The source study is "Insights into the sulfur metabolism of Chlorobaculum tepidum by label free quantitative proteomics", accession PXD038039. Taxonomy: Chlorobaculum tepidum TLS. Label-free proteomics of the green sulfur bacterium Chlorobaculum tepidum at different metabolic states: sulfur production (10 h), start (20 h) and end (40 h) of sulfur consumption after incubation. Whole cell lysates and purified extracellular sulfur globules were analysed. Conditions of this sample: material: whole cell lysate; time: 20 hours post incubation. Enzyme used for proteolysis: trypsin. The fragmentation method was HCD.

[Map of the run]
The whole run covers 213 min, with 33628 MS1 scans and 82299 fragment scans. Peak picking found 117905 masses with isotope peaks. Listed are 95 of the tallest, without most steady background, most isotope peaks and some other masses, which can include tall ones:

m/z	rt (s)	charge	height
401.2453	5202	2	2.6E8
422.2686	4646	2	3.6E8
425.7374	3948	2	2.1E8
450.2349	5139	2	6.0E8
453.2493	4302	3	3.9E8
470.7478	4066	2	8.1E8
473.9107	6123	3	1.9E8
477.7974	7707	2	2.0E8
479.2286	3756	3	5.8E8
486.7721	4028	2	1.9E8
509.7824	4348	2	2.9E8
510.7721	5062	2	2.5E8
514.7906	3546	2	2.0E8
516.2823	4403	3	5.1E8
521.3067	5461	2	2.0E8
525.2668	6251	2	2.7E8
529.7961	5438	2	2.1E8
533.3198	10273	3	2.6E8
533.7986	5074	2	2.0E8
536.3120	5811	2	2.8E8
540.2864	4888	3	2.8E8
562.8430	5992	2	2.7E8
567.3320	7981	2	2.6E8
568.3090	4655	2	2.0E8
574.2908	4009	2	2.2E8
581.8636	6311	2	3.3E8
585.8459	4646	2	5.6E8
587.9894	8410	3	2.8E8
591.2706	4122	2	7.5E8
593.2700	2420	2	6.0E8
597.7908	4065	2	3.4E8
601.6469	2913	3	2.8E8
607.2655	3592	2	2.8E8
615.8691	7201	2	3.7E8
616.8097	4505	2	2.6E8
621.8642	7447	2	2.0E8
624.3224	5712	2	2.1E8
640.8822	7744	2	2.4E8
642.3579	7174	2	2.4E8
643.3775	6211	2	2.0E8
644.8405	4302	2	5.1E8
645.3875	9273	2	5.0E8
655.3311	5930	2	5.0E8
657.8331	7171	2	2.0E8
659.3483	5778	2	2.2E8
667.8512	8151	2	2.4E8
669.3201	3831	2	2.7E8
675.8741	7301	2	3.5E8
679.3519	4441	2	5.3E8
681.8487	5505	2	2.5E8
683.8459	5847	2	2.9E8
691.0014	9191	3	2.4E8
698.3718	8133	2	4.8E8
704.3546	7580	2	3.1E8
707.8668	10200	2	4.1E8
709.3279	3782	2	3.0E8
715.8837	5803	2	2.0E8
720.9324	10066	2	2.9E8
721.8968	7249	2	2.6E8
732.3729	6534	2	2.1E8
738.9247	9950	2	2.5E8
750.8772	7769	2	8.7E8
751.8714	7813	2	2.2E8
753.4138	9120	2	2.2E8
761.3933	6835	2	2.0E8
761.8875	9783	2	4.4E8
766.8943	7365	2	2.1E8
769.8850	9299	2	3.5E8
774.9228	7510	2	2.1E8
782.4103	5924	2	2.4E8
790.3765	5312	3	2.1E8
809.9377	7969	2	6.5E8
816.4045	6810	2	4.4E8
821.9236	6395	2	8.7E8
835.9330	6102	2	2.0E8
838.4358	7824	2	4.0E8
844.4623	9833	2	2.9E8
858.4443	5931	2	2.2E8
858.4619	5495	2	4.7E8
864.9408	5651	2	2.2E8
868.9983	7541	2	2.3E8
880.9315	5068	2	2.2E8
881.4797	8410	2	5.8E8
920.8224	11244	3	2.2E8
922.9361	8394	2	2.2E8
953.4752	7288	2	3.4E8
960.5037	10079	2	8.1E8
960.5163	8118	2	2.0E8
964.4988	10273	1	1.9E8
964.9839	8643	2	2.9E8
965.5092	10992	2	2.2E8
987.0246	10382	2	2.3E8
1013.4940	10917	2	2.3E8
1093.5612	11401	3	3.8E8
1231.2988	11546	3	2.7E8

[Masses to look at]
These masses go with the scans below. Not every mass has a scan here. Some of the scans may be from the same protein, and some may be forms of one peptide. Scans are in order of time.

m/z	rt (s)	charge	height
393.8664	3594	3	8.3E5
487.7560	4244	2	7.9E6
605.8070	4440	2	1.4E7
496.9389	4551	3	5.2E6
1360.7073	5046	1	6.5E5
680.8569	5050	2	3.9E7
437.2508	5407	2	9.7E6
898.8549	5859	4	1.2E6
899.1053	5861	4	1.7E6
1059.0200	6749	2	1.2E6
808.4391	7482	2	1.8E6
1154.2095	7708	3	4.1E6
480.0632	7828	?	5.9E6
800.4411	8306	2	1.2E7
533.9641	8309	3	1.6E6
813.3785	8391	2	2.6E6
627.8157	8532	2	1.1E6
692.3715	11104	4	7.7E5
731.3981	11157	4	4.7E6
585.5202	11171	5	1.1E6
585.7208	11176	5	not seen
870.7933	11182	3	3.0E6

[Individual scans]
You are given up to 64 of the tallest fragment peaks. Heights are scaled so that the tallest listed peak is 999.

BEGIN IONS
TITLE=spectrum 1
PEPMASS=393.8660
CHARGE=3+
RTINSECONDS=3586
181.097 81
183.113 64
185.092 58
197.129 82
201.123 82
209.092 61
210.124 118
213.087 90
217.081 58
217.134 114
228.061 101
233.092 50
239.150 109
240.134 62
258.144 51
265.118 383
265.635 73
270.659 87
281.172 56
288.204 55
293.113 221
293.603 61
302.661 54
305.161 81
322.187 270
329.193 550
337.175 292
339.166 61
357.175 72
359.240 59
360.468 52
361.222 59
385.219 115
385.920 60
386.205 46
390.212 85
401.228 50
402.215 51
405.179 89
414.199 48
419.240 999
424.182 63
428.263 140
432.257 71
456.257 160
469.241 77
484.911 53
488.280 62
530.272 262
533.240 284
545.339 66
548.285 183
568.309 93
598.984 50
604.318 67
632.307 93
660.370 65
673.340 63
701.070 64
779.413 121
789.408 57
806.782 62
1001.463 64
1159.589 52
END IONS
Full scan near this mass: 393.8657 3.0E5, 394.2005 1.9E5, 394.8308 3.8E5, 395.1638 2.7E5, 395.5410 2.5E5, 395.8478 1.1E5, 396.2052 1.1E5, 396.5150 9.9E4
Rank 1: M(ox)KEAGVEPFR
Confidence: confident
Close rivals: none close
Source protein: NAD-dependent epimerase/dehydratase domain-containing protein (CT0189, Q8KFY1)
What each peak is:
210.124: y3++
305.161: y2-NH3
322.187: y2
357.175: int EAGV
386.205: int KEAG
401.228: y3-H2O
402.215: y3-NH3
405.179: b3
419.240: y3
469.241: b5-CH4SO
530.272: y4-H2O
533.240: b5
548.285: y4
568.309: b6-CH4SO
632.307: b6

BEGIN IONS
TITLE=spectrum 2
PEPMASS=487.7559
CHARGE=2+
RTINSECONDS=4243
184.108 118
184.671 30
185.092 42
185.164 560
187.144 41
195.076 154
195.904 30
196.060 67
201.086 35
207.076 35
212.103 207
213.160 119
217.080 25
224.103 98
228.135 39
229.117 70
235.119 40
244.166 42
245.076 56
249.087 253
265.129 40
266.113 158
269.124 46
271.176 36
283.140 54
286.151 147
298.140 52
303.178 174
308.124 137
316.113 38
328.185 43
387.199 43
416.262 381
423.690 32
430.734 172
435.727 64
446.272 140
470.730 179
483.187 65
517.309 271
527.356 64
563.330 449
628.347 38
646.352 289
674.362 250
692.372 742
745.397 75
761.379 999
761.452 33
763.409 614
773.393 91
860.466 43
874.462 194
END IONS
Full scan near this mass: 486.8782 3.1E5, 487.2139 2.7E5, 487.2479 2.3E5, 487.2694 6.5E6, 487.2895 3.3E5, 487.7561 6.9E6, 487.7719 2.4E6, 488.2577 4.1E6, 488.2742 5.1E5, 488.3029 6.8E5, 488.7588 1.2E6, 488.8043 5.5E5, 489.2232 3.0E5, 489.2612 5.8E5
Rank 1: NPAEFIQR
Confidence: confident
Close rivals: none close
Source protein: NAD-dependent epimerase/dehydratase domain-containing protein (CT0189, Q8KFY1)
What each peak is:
184.108: a2
195.076: b2-NH3
201.086: int AE
212.103: b2
265.129: b3-H2O
266.113: b3-NH3
283.140: b3
286.151: y2-NH3
298.140: int PAE
303.178: y2
416.262: y3
430.734: y7++
563.330: y4
674.362: y5-H2O
692.372: y5
745.397: y6-H2O
763.409: y6
860.466: y7
Looks chimeric with: VLDEASALR, 2+, precursor 487.27. Ions: b2 213.160, b3 328.185, y4 446.272, y5 517.309, y6 646.352, y7 761.379, y8 874.462

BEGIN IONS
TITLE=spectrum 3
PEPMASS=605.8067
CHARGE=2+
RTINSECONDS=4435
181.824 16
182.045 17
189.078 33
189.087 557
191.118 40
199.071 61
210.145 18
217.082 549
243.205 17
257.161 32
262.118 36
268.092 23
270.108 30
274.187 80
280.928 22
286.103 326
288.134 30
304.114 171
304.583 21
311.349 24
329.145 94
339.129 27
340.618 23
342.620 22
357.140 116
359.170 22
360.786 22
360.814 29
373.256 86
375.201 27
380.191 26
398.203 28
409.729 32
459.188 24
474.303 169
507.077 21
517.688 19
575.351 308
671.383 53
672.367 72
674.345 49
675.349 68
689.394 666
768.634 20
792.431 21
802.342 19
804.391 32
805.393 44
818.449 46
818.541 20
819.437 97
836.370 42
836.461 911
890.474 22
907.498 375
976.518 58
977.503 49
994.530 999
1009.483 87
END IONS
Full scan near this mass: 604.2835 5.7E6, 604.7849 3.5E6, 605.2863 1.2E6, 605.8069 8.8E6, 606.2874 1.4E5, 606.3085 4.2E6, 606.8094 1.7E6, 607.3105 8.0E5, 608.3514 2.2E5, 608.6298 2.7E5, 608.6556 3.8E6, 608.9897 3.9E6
Rank 1: SESAFNTTVVR
Confidence: confident
Close rivals: none close
Source protein: NAD-dependent epimerase/dehydratase domain-containing protein (CT0189, Q8KFY1)
What each peak is:
189.087: a2
199.071: b2-H2O
217.082: b2
257.161: y2-NH3
262.118: int FN
274.187: y2
286.103: b3-H2O
304.114: b3
357.140: b4-H2O
373.256: y3
409.729: y7-H2O++
474.303: y4
575.351: y5
671.383: y6-H2O
672.367: y6-NH3
689.394: y6
818.449: y7-H2O
819.437: y7-NH3
836.461: y7
890.474: y8-NH3
907.498: y8
976.518: y9-H2O
977.503: y9-NH3
994.530: y9

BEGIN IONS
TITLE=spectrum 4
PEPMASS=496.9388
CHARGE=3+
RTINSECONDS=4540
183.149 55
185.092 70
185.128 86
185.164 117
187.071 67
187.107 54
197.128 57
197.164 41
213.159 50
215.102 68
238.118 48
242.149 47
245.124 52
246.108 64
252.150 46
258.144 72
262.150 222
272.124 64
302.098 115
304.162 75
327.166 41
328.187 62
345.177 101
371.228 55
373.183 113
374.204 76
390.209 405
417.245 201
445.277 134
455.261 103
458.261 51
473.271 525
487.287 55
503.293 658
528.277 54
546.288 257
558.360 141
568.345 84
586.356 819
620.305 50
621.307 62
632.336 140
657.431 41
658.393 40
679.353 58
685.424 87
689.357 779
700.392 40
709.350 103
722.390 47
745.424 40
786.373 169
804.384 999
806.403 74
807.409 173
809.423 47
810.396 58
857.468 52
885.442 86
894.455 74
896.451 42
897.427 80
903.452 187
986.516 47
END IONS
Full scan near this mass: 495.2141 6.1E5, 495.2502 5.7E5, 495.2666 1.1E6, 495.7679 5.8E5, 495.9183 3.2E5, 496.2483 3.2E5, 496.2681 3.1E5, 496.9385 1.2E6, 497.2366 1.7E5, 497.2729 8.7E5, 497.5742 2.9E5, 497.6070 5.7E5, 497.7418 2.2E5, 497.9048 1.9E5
Rank 1: KSSAVLVDGELQSR
Confidence: confident
Close rivals: none close
Source protein: Single-stranded DNA-binding protein 2 (ssb2, Q8KAM2)
What each peak is:
185.164: int VL-CO
187.071: int GE
187.107: int VD-CO
213.159: int VL
215.102: int VD
242.149: int LQ
245.124: y2-NH3
246.108: int SSA
252.150: y4++
258.144: int SAV
262.150: y2
272.124: int VDG
302.098: int DGE
328.187: int LVD
345.177: int SSAV
371.228: int SAVL
373.183: y3-NH3
374.204: b4
390.209: y3
445.277: a5
455.261: b5-H2O
473.271: b5
503.293: y4
558.360: a6
568.345: b6-H2O
586.356: b6
632.336: y5
657.431: a7
685.424: b7
689.357: y6
786.373: y7-H2O
804.384: y7
857.468: b9
885.442: y8-H2O
903.452: y8
986.516: b10

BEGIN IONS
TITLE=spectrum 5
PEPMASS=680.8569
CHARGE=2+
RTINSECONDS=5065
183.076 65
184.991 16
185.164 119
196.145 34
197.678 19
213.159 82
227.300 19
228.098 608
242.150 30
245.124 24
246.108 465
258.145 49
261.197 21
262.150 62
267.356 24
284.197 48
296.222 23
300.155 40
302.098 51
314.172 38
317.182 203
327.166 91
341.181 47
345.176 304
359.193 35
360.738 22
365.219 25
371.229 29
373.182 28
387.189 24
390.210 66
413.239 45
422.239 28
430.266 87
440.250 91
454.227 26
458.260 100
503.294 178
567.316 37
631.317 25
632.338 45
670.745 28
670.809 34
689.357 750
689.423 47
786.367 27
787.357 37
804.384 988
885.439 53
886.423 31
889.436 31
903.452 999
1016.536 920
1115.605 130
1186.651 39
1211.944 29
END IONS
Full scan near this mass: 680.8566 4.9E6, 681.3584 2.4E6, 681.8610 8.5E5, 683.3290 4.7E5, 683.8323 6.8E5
Compared with scan 4, the neutral mass is about 128.10 Da lighter. The peaks in common include that scan's y2, y3, y4, y5, y6, y7 and y8. Shifted by that mass: scan 4's b4 to 246.108 (b3 here), b5 to 345.176 (b4 here), b6 to 458.260 (b5 here).
Rank 1: SSAVLVDGELQSR
Confidence: confident
Close rivals: none close
Source protein: Single-stranded DNA-binding protein 2 (ssb2, Q8KAM2)
What each peak is:
185.164: int VL-CO
213.159: int VL
228.098: b3-H2O
242.150: int LQ
245.124: y2-NH3
246.108: b3
258.145: int SAV
262.150: y2
284.197: int AVL
300.155: int GEL
302.098: int DGE
317.182: a4
327.166: b4-H2O
345.176: b4
371.229: int SAVL
373.182: y3-NH3
390.210: y3
430.266: a5
440.250: b5-H2O
458.260: b5
503.294: y4
632.338: y5
689.357: y6
786.367: y7-H2O
787.357: y7-NH3
804.384: y7
885.439: y8-H2O
886.423: y8-NH3
903.452: y8
1016.536: y9
1115.605: y10
1186.651: y11

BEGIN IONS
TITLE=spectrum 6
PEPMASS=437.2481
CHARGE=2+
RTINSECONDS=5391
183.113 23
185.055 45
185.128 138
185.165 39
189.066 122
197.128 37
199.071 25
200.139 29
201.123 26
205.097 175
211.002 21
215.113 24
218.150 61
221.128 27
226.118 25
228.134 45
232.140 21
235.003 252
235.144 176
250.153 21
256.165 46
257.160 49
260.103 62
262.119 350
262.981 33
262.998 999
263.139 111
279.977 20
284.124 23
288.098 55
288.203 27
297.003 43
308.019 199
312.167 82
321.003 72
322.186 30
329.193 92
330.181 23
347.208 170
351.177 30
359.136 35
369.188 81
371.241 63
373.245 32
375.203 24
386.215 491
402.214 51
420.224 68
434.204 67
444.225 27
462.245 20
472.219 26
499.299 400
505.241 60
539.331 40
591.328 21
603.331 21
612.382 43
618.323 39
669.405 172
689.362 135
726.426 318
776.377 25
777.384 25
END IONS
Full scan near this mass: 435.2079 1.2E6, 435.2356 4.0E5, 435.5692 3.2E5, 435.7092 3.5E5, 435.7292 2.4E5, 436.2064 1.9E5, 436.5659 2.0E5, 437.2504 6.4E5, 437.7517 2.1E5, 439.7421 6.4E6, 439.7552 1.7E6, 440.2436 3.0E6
Rank 1: FGGLIGPGR
Confidence: fairly confident
Close rivals: none close
Source protein: NAD-dependent epimerase/dehydratase domain-containing protein (CT0189, Q8KFY1)
What each peak is:
205.097: b2
215.113: y2-NH3
228.134: int GGL
232.140: y2
250.153: y5++
262.119: b3
312.167: y3-NH3
329.193: y3
347.208: a4
369.188: y4-NH3
375.203: b4
386.215: y4
499.299: y5
612.382: y6
669.405: y7
726.426: y8

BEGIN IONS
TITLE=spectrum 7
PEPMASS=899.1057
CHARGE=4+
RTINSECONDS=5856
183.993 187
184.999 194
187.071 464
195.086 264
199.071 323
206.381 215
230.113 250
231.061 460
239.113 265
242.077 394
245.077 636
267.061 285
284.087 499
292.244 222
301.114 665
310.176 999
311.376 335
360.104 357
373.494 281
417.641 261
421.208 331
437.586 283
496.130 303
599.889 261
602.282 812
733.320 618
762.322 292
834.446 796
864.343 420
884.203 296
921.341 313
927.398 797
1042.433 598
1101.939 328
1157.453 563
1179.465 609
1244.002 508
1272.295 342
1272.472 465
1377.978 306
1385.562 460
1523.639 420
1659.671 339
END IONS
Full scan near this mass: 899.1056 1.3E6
Rank 1: NGEDDEEGFIEDDTHETHHLDDDGHMYEYK as its M+1 isotope
Confidence: fairly confident
Close rivals: none close
Source protein: Single-stranded DNA-binding protein 2 (ssb2, Q8KAM2)
What each peak is:
187.071: int GE
195.086: int GH
231.061: int DD
239.113: int TH
245.077: int ED
284.087: b3-NH3
301.114: b3
310.176: y2
360.104: int EDD
421.208: y3-H2O
602.282: y4
733.320: y5
927.398: y7
1042.433: y8
1157.453: y9
1179.465: y19++
1244.002: y20++
1272.472: y10
1385.562: y11
1659.671: y13

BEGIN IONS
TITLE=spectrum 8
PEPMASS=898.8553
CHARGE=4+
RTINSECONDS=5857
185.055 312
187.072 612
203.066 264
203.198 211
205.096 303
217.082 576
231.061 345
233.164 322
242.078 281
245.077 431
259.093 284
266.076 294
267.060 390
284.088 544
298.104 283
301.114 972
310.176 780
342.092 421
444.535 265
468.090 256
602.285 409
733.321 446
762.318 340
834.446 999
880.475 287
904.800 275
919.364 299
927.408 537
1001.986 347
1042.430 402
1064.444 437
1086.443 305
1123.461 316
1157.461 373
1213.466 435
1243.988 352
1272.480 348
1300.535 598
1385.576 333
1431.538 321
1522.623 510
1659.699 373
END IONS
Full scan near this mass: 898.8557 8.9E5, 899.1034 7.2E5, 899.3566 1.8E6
Rank 1: NGEDDEEGFIEDDTHETHHLDDDGHMYEYK
Confidence: fairly confident
Close rivals: none close
Source protein: Single-stranded DNA-binding protein 2 (ssb2, Q8KAM2)
What each peak is:
187.072: int GE
203.066: int DD-CO
205.096: int GF
217.082: int DT
231.061: int DD
245.077: int ED
259.093: int EE
284.088: b3-NH3
301.114: b3
310.176: y2
602.285: y4
733.321: y5
927.408: y7
1042.430: y8
1064.444: y17++
1157.461: y9
1243.988: y20++
1272.480: y10
1300.535: y21++
1385.576: y11
1522.623: y12
1659.699: y13

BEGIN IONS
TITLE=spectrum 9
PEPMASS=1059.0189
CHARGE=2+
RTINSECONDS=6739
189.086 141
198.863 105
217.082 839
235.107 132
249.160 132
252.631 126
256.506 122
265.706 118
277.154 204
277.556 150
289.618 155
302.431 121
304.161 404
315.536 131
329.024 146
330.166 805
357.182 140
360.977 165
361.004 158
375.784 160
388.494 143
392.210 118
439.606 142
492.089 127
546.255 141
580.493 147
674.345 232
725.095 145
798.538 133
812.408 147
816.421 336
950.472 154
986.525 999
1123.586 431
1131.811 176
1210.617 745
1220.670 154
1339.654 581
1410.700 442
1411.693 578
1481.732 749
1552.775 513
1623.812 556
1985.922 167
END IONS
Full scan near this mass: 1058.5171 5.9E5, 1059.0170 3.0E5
Rank 1: SELYAAAAESHGLAALQEER as its M+1 isotope
Confidence: confident
Close rivals: none close
Source protein: NAD-dependent epimerase/dehydratase domain-containing protein (CT0189, Q8KFY1)
What each peak is:
189.086: a2
217.082: b2
235.107: int YA
249.160: int LY-CO
277.154: int LY
304.161: y2
330.166: b3
546.255: b5-H2O
674.345: y5
812.408: y16++
816.421: y7
986.525: y9
1123.586: y10
1210.617: y11
1339.654: y12
1410.700: y13
1411.693: y13 13C
1481.732: y14
1552.775: y15
1623.812: y16

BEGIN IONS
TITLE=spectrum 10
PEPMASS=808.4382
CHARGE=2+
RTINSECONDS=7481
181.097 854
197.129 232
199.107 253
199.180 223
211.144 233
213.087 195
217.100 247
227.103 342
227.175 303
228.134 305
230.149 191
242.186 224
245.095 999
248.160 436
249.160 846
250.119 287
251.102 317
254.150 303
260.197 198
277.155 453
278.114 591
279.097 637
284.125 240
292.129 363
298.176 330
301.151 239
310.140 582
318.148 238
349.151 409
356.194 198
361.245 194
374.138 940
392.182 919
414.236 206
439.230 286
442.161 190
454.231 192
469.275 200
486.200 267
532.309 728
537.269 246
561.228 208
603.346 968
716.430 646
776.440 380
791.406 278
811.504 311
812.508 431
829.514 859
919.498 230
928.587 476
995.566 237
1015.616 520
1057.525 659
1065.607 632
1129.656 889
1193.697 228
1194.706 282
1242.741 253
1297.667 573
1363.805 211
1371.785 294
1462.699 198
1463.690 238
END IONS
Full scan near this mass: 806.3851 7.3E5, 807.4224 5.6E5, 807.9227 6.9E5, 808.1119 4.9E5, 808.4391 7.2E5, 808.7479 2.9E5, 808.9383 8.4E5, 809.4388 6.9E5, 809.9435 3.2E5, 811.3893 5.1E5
Rank 1: M(ox)PEINSVIIAGNLTK
Confidence: confident
Close rivals: none close
Source protein: Single-stranded DNA-binding protein 2 (ssb2, Q8KAM2)
What each peak is:
181.097: b2-CH4SO
217.100: a2
230.149: y2-H2O
245.095: b2
248.160: y2
301.151: int NSV
310.140: b3-CH4SO
356.194: int IAGN
361.245: y3
374.138: b3
414.236: int INSV
454.231: int PEIN
532.309: y5
537.269: b5-CH4SO
603.346: y6
716.430: y7
776.440: parent-CH4SO++
811.504: y8-H2O
829.514: y8
928.587: y9
1015.616: y10
1129.656: y11
1242.741: y12
1371.785: y13

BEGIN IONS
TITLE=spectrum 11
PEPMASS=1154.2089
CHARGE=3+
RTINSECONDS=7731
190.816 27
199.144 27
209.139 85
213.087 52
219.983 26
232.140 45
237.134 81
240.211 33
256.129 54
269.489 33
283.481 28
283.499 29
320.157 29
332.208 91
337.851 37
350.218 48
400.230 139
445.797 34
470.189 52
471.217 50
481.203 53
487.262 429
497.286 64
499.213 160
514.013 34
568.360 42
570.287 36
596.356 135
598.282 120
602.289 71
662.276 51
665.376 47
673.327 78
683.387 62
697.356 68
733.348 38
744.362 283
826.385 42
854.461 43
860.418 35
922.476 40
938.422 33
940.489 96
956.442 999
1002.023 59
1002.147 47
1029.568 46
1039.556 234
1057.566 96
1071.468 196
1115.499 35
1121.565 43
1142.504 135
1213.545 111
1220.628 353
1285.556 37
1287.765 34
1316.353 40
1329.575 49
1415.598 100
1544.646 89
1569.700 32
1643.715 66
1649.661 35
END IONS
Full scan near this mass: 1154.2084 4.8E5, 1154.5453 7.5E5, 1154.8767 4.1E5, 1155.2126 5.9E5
Rank 1: HVLFVSSTSVYPASGGEVVESDAADPDAADSPAGR
Confidence: confident
Close rivals: none close
Source protein: NAD-dependent epimerase/dehydratase domain-containing protein (CT0189, Q8KFY1)
What each peak is:
199.144: int VV
209.139: a2
213.087: int DP
232.140: y2
237.134: b2
256.129: int PAS
332.208: b3-H2O
350.218: b3
400.230: y4
470.189: int PDAAD
487.262: y5
497.286: b4
499.213: int PASGGE
568.360: a5
596.356: b5
602.289: y6
665.376: b6-H2O
673.327: y7
683.387: b6
744.362: y8
940.489: b9-H2O
956.442: y10
1029.568: a10
1039.556: b10-H2O
1057.566: b10
1071.468: y11
1142.504: y12
1213.545: y13
1220.628: b11
1415.598: y15
1544.646: y16
1643.715: y17

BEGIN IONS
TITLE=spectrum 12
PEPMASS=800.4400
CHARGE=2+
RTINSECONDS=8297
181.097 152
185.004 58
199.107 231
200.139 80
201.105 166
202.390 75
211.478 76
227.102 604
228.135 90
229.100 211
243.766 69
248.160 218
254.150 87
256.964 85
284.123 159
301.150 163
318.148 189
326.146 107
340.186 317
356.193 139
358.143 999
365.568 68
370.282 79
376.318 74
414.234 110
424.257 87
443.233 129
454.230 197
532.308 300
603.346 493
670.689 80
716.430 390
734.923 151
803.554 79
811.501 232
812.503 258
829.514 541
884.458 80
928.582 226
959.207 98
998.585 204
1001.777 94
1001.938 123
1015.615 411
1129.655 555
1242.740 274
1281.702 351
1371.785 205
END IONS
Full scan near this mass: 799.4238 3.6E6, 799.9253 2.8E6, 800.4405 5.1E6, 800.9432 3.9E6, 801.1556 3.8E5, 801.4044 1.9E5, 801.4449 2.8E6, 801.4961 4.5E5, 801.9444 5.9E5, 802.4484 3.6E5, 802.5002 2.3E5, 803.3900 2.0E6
Against scan 10, this peptide measures about 16.00 Da lighter. Shared peaks include that scan's y6, y7, y8, y9, y10, y11, y12 and y13. Shifted by that mass: that scan's b2 to 229.100, b3 to 358.143.
Rank 1: MPEINSVIIAGNLTK
Confidence: confident
Close rivals: none close
Source protein: Single-stranded DNA-binding protein 2 (ssb2, Q8KAM2)
What each peak is:
199.107: int PE-CO
200.139: int IN-CO
201.105: a2
227.102: int PE
228.135: int IN
229.100: b2
248.160: y2
301.150: int NSV
340.186: int PEI
356.193: int IAGN
358.143: b3
414.234: int INSV
454.230: int PEIN
532.308: y5
603.346: y6
716.430: y7
734.923: y14++
811.501: y8-H2O
829.514: y8
884.458: b8
928.582: y9
998.585: y10-NH3
1015.615: y10
1129.655: y11
1242.740: y12
1371.785: y13

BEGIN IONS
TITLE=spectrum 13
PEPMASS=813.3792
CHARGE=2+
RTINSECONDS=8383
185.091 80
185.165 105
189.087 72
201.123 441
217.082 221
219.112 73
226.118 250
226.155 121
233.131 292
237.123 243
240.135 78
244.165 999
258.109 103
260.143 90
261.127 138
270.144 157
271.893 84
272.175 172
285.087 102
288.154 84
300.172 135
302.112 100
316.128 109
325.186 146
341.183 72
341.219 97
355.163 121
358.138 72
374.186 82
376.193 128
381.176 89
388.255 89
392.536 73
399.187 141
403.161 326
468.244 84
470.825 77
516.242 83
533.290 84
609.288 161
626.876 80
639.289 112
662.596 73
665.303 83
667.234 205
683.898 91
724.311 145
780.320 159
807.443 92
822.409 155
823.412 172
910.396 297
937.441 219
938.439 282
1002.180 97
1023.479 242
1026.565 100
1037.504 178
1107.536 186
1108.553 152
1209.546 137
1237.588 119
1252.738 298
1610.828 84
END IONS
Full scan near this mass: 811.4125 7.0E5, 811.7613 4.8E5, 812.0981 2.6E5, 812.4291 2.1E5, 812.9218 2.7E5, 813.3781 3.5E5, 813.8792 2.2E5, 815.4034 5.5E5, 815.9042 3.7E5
Rank 1: TVSEWLWDSYDPK
Confidence: confident
Close rivals: none close
Source protein: Cytochrome c, putative (CT1734, Q8KBQ1)
What each peak is:
201.123: b2
226.155: y2-H2O
244.165: y2
270.144: b3-H2O
288.154: b3
341.183: y3-H2O
399.187: b4-H2O
403.161: int SEW
516.242: int SEWL
609.288: y5
724.311: y6
910.396: y7
1023.479: y8
1209.546: y9
Looks chimeric with: M(ox)LQEAVDALFDNSR, 2+, precursor 812.89. Ions: b2 261.127, y3 376.193, y7 822.409, y8 937.441, y10 1107.536

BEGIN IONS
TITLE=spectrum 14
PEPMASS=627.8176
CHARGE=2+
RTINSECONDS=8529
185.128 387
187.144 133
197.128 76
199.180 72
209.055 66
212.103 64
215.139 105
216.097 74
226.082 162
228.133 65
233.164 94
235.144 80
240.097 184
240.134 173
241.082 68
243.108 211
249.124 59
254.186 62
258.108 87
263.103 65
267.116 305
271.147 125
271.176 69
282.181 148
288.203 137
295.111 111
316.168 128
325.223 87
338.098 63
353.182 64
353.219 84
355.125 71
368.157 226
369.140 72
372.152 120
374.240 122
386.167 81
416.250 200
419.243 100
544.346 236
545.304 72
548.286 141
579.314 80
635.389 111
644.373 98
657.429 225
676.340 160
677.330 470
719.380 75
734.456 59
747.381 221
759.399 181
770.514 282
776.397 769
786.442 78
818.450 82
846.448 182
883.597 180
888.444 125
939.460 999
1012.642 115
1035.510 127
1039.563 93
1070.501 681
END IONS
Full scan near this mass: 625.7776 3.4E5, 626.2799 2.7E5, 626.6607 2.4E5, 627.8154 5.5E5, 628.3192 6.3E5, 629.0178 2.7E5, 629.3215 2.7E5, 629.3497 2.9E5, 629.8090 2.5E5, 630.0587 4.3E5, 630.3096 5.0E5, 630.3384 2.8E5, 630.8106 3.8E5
Rank 1: ALMYVEEMLR
Confidence: confident
Close rivals: none close
Source protein: NAD-dependent epimerase/dehydratase domain-containing protein (CT0189, Q8KFY1)
What each peak is:
185.128: b2
271.176: y2-NH3
288.203: y2
316.168: b3
419.243: y3
548.286: y4
677.330: y5
776.397: y6
939.460: y7
1070.501: y8

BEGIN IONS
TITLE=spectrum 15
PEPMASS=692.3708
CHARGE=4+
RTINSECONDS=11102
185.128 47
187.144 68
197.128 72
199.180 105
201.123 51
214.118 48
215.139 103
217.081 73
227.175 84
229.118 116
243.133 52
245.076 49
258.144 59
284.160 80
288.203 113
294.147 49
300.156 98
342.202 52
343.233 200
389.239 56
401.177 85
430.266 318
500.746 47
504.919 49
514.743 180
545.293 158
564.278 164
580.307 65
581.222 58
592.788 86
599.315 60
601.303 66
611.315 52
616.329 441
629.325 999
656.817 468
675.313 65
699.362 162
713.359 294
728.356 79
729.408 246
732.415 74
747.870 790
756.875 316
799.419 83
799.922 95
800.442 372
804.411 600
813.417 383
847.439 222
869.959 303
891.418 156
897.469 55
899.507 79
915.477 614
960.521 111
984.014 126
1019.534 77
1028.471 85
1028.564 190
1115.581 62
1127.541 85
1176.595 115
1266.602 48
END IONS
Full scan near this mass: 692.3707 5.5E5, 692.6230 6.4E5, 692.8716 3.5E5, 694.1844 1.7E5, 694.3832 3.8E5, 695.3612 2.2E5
Rank 1: REDVVEYHVGQISLLIDALADSPVK
Confidence: confident
Close rivals: none close
Source protein: NAD-dependent epimerase/dehydratase domain-containing protein (CT0189, Q8KFY1)
What each peak is:
185.128: int AL
197.128: int PV
199.180: int LL-CO
201.123: int IS
217.081: int ED-CO
227.175: int LL
229.118: int VE
245.076: int ED
284.160: int SPV
300.156: int IDA
342.202: int LID
343.233: y3
401.177: b3
430.266: y4
504.919: b13+++
514.743: b8++
545.293: y5
564.278: b9++
580.307: b15+++
592.788: b10++
599.315: b5
616.329: y6
656.817: b11++
713.359: b12++
728.356: b6
729.408: y7
747.870: b13-H2O++
756.875: b13++
804.411: b14-H2O++
813.417: b14++
869.959: b15++
891.418: b7
897.469: y9-H2O
915.477: y9
984.014: b17++
1019.534: b18++
1028.471: b8
1028.564: y10
1127.541: b9

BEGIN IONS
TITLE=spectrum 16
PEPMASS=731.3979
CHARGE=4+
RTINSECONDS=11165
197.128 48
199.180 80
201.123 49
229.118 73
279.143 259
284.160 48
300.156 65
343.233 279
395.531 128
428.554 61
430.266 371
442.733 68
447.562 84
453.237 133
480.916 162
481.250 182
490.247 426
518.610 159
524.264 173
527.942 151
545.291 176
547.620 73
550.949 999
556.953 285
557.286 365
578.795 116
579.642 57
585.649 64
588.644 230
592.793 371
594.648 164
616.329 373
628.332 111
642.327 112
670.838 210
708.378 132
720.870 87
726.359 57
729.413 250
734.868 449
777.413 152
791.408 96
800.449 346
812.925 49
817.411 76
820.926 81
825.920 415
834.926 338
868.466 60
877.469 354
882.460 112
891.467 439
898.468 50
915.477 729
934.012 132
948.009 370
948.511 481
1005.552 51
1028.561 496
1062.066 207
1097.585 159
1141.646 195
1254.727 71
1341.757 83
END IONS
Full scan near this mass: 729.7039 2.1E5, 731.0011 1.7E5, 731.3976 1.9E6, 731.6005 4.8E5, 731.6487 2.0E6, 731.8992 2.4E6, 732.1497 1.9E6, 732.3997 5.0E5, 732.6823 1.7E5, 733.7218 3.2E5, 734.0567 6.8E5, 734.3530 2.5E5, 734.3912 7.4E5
Against scan 15, the neutral mass is about 156.11 Da heavier. The peaks in common include scan 15's y3, y4, y5, y6, y7, y9 and y10. Moved by the same mass, divided by the ion's charge: scan 15's b8++ to 592.793 (b9++ here), b9++ to 642.327 (b10++ here), b10++ to 670.838 (b11++ here), b11++ to 734.868 (b12++ here), b12++ to 791.408 (b13++ here).
Rank 1: RREDVVEYHVGQISLLIDALADSPVK
Confidence: confident
Close rivals: none close
Source protein: NAD-dependent epimerase/dehydratase domain-containing protein (CT0189, Q8KFY1)
What each peak is:
197.128: int PV
201.123: int IS
229.118: int VE
279.143: b4++
284.160: int SPV
300.156: y6-NH3++
343.233: y3
395.531: b9+++
428.554: b10+++
430.266: y4
442.733: b7++
447.562: b11+++
490.247: b12+++
524.264: b8++
527.942: b13+++
545.291: y5
556.953: b14+++
557.286: b14+++ 13C
592.793: b9++
594.648: b15+++
616.329: y6
642.327: b10++
670.838: b11++
708.378: b18+++
726.359: b12-NH3++
729.413: y7
734.868: b12++
791.408: b13++
800.449: y8
825.920: b14-H2O++
834.926: b14++
882.460: b15-H2O++
891.467: b15++
915.477: y9
948.009: b16++
948.511: b16++ 13C
1028.561: y10
1062.066: b18++
1097.585: b19++
1141.646: y11
1254.727: y12
1341.757: y13

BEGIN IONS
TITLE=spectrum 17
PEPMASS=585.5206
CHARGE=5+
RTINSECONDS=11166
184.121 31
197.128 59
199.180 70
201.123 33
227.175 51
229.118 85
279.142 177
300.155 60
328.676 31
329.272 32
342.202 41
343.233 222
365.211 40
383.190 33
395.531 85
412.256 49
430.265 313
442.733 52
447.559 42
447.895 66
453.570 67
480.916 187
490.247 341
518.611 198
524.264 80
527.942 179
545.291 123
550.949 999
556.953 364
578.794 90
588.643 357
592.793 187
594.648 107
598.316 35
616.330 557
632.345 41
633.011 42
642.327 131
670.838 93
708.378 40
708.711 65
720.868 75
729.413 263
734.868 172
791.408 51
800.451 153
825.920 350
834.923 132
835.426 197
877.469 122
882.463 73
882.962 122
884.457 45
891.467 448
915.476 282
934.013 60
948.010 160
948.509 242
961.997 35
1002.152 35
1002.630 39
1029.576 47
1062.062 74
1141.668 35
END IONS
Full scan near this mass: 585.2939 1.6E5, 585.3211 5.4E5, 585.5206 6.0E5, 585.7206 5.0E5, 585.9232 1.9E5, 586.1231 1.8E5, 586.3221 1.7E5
Rank 1: RREDVVEYHVGQISLLIDALADSPVK as its M+1 isotope
Confidence: confident
Close rivals: none close
Source protein: NAD-dependent epimerase/dehydratase domain-containing protein (CT0189, Q8KFY1)
What each peak is:
197.128: int PV
199.180: int LL-CO
201.123: int IS
227.175: int LL
229.118: int VE
279.142: b4++
300.155: y6-NH3++
328.676: b5++
342.202: int LID
343.233: y3
365.211: y7++
395.531: b9+++
412.256: y4-H2O
430.265: y4
442.733: b7++
447.559: b11+++
447.895: b11+++ 13C
490.247: b12+++
524.264: b8++
527.942: b13+++
545.291: y5
556.953: b14+++
592.793: b9++
594.648: b15+++
598.316: y6-H2O
616.330: y6
632.345: b16+++
642.327: b10++
670.838: b11++
708.378: b18+++
708.711: b18+++ 13C
729.413: y7
734.868: b12++
791.408: b13++
800.451: y8
825.920: b14-H2O++
834.923: b14++
835.426: b14++ 13C
882.463: b15-H2O++
882.962: b15-H2O++ 13C
884.457: b7
891.467: b15++
915.476: y9
948.010: b16++
948.509: b16++ 13C
1062.062: b18++

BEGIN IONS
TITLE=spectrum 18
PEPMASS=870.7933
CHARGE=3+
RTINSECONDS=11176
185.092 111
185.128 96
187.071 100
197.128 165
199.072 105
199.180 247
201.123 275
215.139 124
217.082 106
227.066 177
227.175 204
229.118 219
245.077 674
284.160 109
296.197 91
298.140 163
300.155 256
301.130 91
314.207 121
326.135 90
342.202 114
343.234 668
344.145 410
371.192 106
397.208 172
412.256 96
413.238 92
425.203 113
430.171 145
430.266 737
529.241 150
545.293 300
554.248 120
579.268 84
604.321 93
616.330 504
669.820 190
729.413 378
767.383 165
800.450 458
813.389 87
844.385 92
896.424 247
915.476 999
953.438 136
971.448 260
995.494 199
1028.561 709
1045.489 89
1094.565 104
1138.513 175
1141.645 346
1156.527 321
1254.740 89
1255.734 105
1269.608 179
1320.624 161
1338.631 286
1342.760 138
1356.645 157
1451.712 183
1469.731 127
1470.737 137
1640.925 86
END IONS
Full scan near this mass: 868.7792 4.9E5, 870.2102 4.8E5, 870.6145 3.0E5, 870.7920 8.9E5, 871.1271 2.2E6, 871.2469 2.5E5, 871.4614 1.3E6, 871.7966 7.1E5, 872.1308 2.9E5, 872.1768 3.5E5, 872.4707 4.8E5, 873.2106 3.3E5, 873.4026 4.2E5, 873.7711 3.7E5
Against scan 15, the neutral mass is about 156.10 Da lighter. Recurring here: that scan's y3, y4, y5, y6, y7, y9 and y10. Shifted by that mass: that scan's b3 to 245.077 (b2 here), b9 to 971.448 (b8 here).
Rank 1: EDVVEYHVGQISLLIDALADSPVK
Confidence: confident
Close rivals: none close
Source protein: NAD-dependent epimerase/dehydratase domain-containing protein (CT0189, Q8KFY1)
What each peak is:
185.092: int SP
185.128: int AL
187.071: int DA
197.128: int PV
199.180: int LL-CO
201.123: int IS
217.082: a2
227.066: b2-H2O
227.175: int LL
229.118: int VE
245.077: b2
284.160: int SPV
296.197: int ISL-H2O
300.155: y6-NH3++
301.130: int YH
314.207: int ISL
326.135: b3-H2O
342.202: int LID
343.234: y3
344.145: b3
371.192: int DALA
412.256: y4-H2O
413.238: y4-NH3
425.203: b4-H2O
430.171: int EYH
430.266: y4
529.241: int VEYH
545.293: y5
554.248: b5-H2O
616.330: y6
669.820: b12-H2O++
729.413: y7
800.450: y8
915.476: y9
953.438: b8-H2O
971.448: b8
1028.561: y10
1138.513: b10-H2O
1141.645: y11
1156.527: b10
1254.740: y12
1255.734: y12 13C
1269.608: b11
1338.631: b12-H2O
1356.645: b12
1451.712: b13-H2O
1469.731: b13
1470.737: b13 13C

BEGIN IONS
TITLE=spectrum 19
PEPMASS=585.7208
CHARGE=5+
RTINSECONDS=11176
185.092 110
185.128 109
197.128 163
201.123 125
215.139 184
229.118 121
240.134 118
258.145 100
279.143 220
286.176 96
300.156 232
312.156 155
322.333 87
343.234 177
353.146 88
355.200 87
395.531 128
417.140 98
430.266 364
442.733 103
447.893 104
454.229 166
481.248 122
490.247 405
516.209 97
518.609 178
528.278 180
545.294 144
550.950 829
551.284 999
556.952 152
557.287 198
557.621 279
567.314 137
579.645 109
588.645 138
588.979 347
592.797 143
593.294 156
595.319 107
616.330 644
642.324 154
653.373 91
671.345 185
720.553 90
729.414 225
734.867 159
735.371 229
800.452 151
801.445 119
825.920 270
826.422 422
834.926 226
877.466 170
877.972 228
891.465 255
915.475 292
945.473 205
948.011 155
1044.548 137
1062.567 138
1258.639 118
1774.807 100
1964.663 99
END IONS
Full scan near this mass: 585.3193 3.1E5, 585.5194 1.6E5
Rank 1: RREDVVEYHVGQISLLIDALADSPVK as its M+2 isotope
Confidence: confident
Close rivals: none close
Source protein: NAD-dependent epimerase/dehydratase domain-containing protein (CT0189, Q8KFY1)
What each peak is:
185.092: int SP
185.128: int AL
197.128: int PV
201.123: int IS
229.118: int VE
279.143: b4++
300.156: y6-NH3++
343.234: y3
395.531: b9+++
430.266: y4
442.733: b7++
490.247: b12+++
545.294: y5
556.952: b14+++
557.287: b14+++ 13C
557.621: b14+++ 13C2
592.797: b9++
593.294: b9++ 13C
616.330: y6
642.324: b10++
729.414: y7
734.867: b12++
735.371: b12++ 13C
800.452: y8
825.920: b14-H2O++
826.422: b14-H2O++ 13C
834.926: b14++
891.465: b15++
915.475: y9
948.011: b16++

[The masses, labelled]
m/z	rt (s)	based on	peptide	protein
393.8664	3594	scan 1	M(ox)KEAGVEPFR	NAD-dependent epimerase/dehydratase domain-containing protein (Q8KFY1)
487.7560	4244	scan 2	NPAEFIQR	NAD-dependent epimerase/dehydratase domain-containing protein (Q8KFY1)
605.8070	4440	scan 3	SESAFNTTVVR	NAD-dependent epimerase/dehydratase domain-containing protein (Q8KFY1)
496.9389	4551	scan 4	KSSAVLVDGELQSR	ssb2
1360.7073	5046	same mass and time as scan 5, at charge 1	SSAVLVDGELQSR	ssb2
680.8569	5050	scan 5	SSAVLVDGELQSR	ssb2
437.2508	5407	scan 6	FGGLIGPGR	NAD-dependent epimerase/dehydratase domain-containing protein (Q8KFY1)
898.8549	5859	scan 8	NGEDDEEGFIEDDTHETHHLDDDGHMYEYK	ssb2
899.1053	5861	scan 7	NGEDDEEGFIEDDTHETHHLDDDGHMYEYK as its M+1 isotope	ssb2
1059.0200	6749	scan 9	SELYAAAAESHGLAALQEER as its M+1 isotope	NAD-dependent epimerase/dehydratase domain-containing protein (Q8KFY1)
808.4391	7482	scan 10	M(ox)PEINSVIIAGNLTK	ssb2
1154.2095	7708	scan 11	HVLFVSSTSVYPASGGEVVESDAADPDAADSPAGR	NAD-dependent epimerase/dehydratase domain-containing protein (Q8KFY1)
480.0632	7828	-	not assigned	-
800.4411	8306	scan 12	MPEINSVIIAGNLTK	ssb2
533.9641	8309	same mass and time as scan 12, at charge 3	MPEINSVIIAGNLTK	ssb2
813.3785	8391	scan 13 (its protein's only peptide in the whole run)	TVSEWLWDSYDPK	Cytochrome c, putative (Q8KBQ1) (rests on one peptide)
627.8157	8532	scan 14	ALMYVEEMLR	NAD-dependent epimerase/dehydratase domain-containing protein (Q8KFY1)
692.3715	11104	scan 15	REDVVEYHVGQISLLIDALADSPVK	NAD-dependent epimerase/dehydratase domain-containing protein (Q8KFY1)
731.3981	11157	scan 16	RREDVVEYHVGQISLLIDALADSPVK	NAD-dependent epimerase/dehydratase domain-containing protein (Q8KFY1)
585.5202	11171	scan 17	RREDVVEYHVGQISLLIDALADSPVK as its M+1 isotope	NAD-dependent epimerase/dehydratase domain-containing protein (Q8KFY1)
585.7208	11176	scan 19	RREDVVEYHVGQISLLIDALADSPVK as its M+2 isotope	NAD-dependent epimerase/dehydratase domain-containing protein (Q8KFY1)
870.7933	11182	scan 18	EDVVEYHVGQISLLIDALADSPVK	NAD-dependent epimerase/dehydratase domain-containing protein (Q8KFY1)

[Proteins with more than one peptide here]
- Scans 1, 2, 3, 6, 9, 11, 14, 15, 16, 17, 18 and 19: 10 peptides of NAD-dependent epimerase/dehydratase domain-containing protein (CT0189, Q8KFY1). These scans cover residues 42-51, 79-177 and 224-243 of its 278 residues.
- Scans 4, 5, 7, 8, 10 and 12: 4 peptides of Single-stranded DNA-binding protein 2 (ssb2, Q8KAM2). These scans cover residues 1-15, 72-85 and 114-143 of its 148 residues.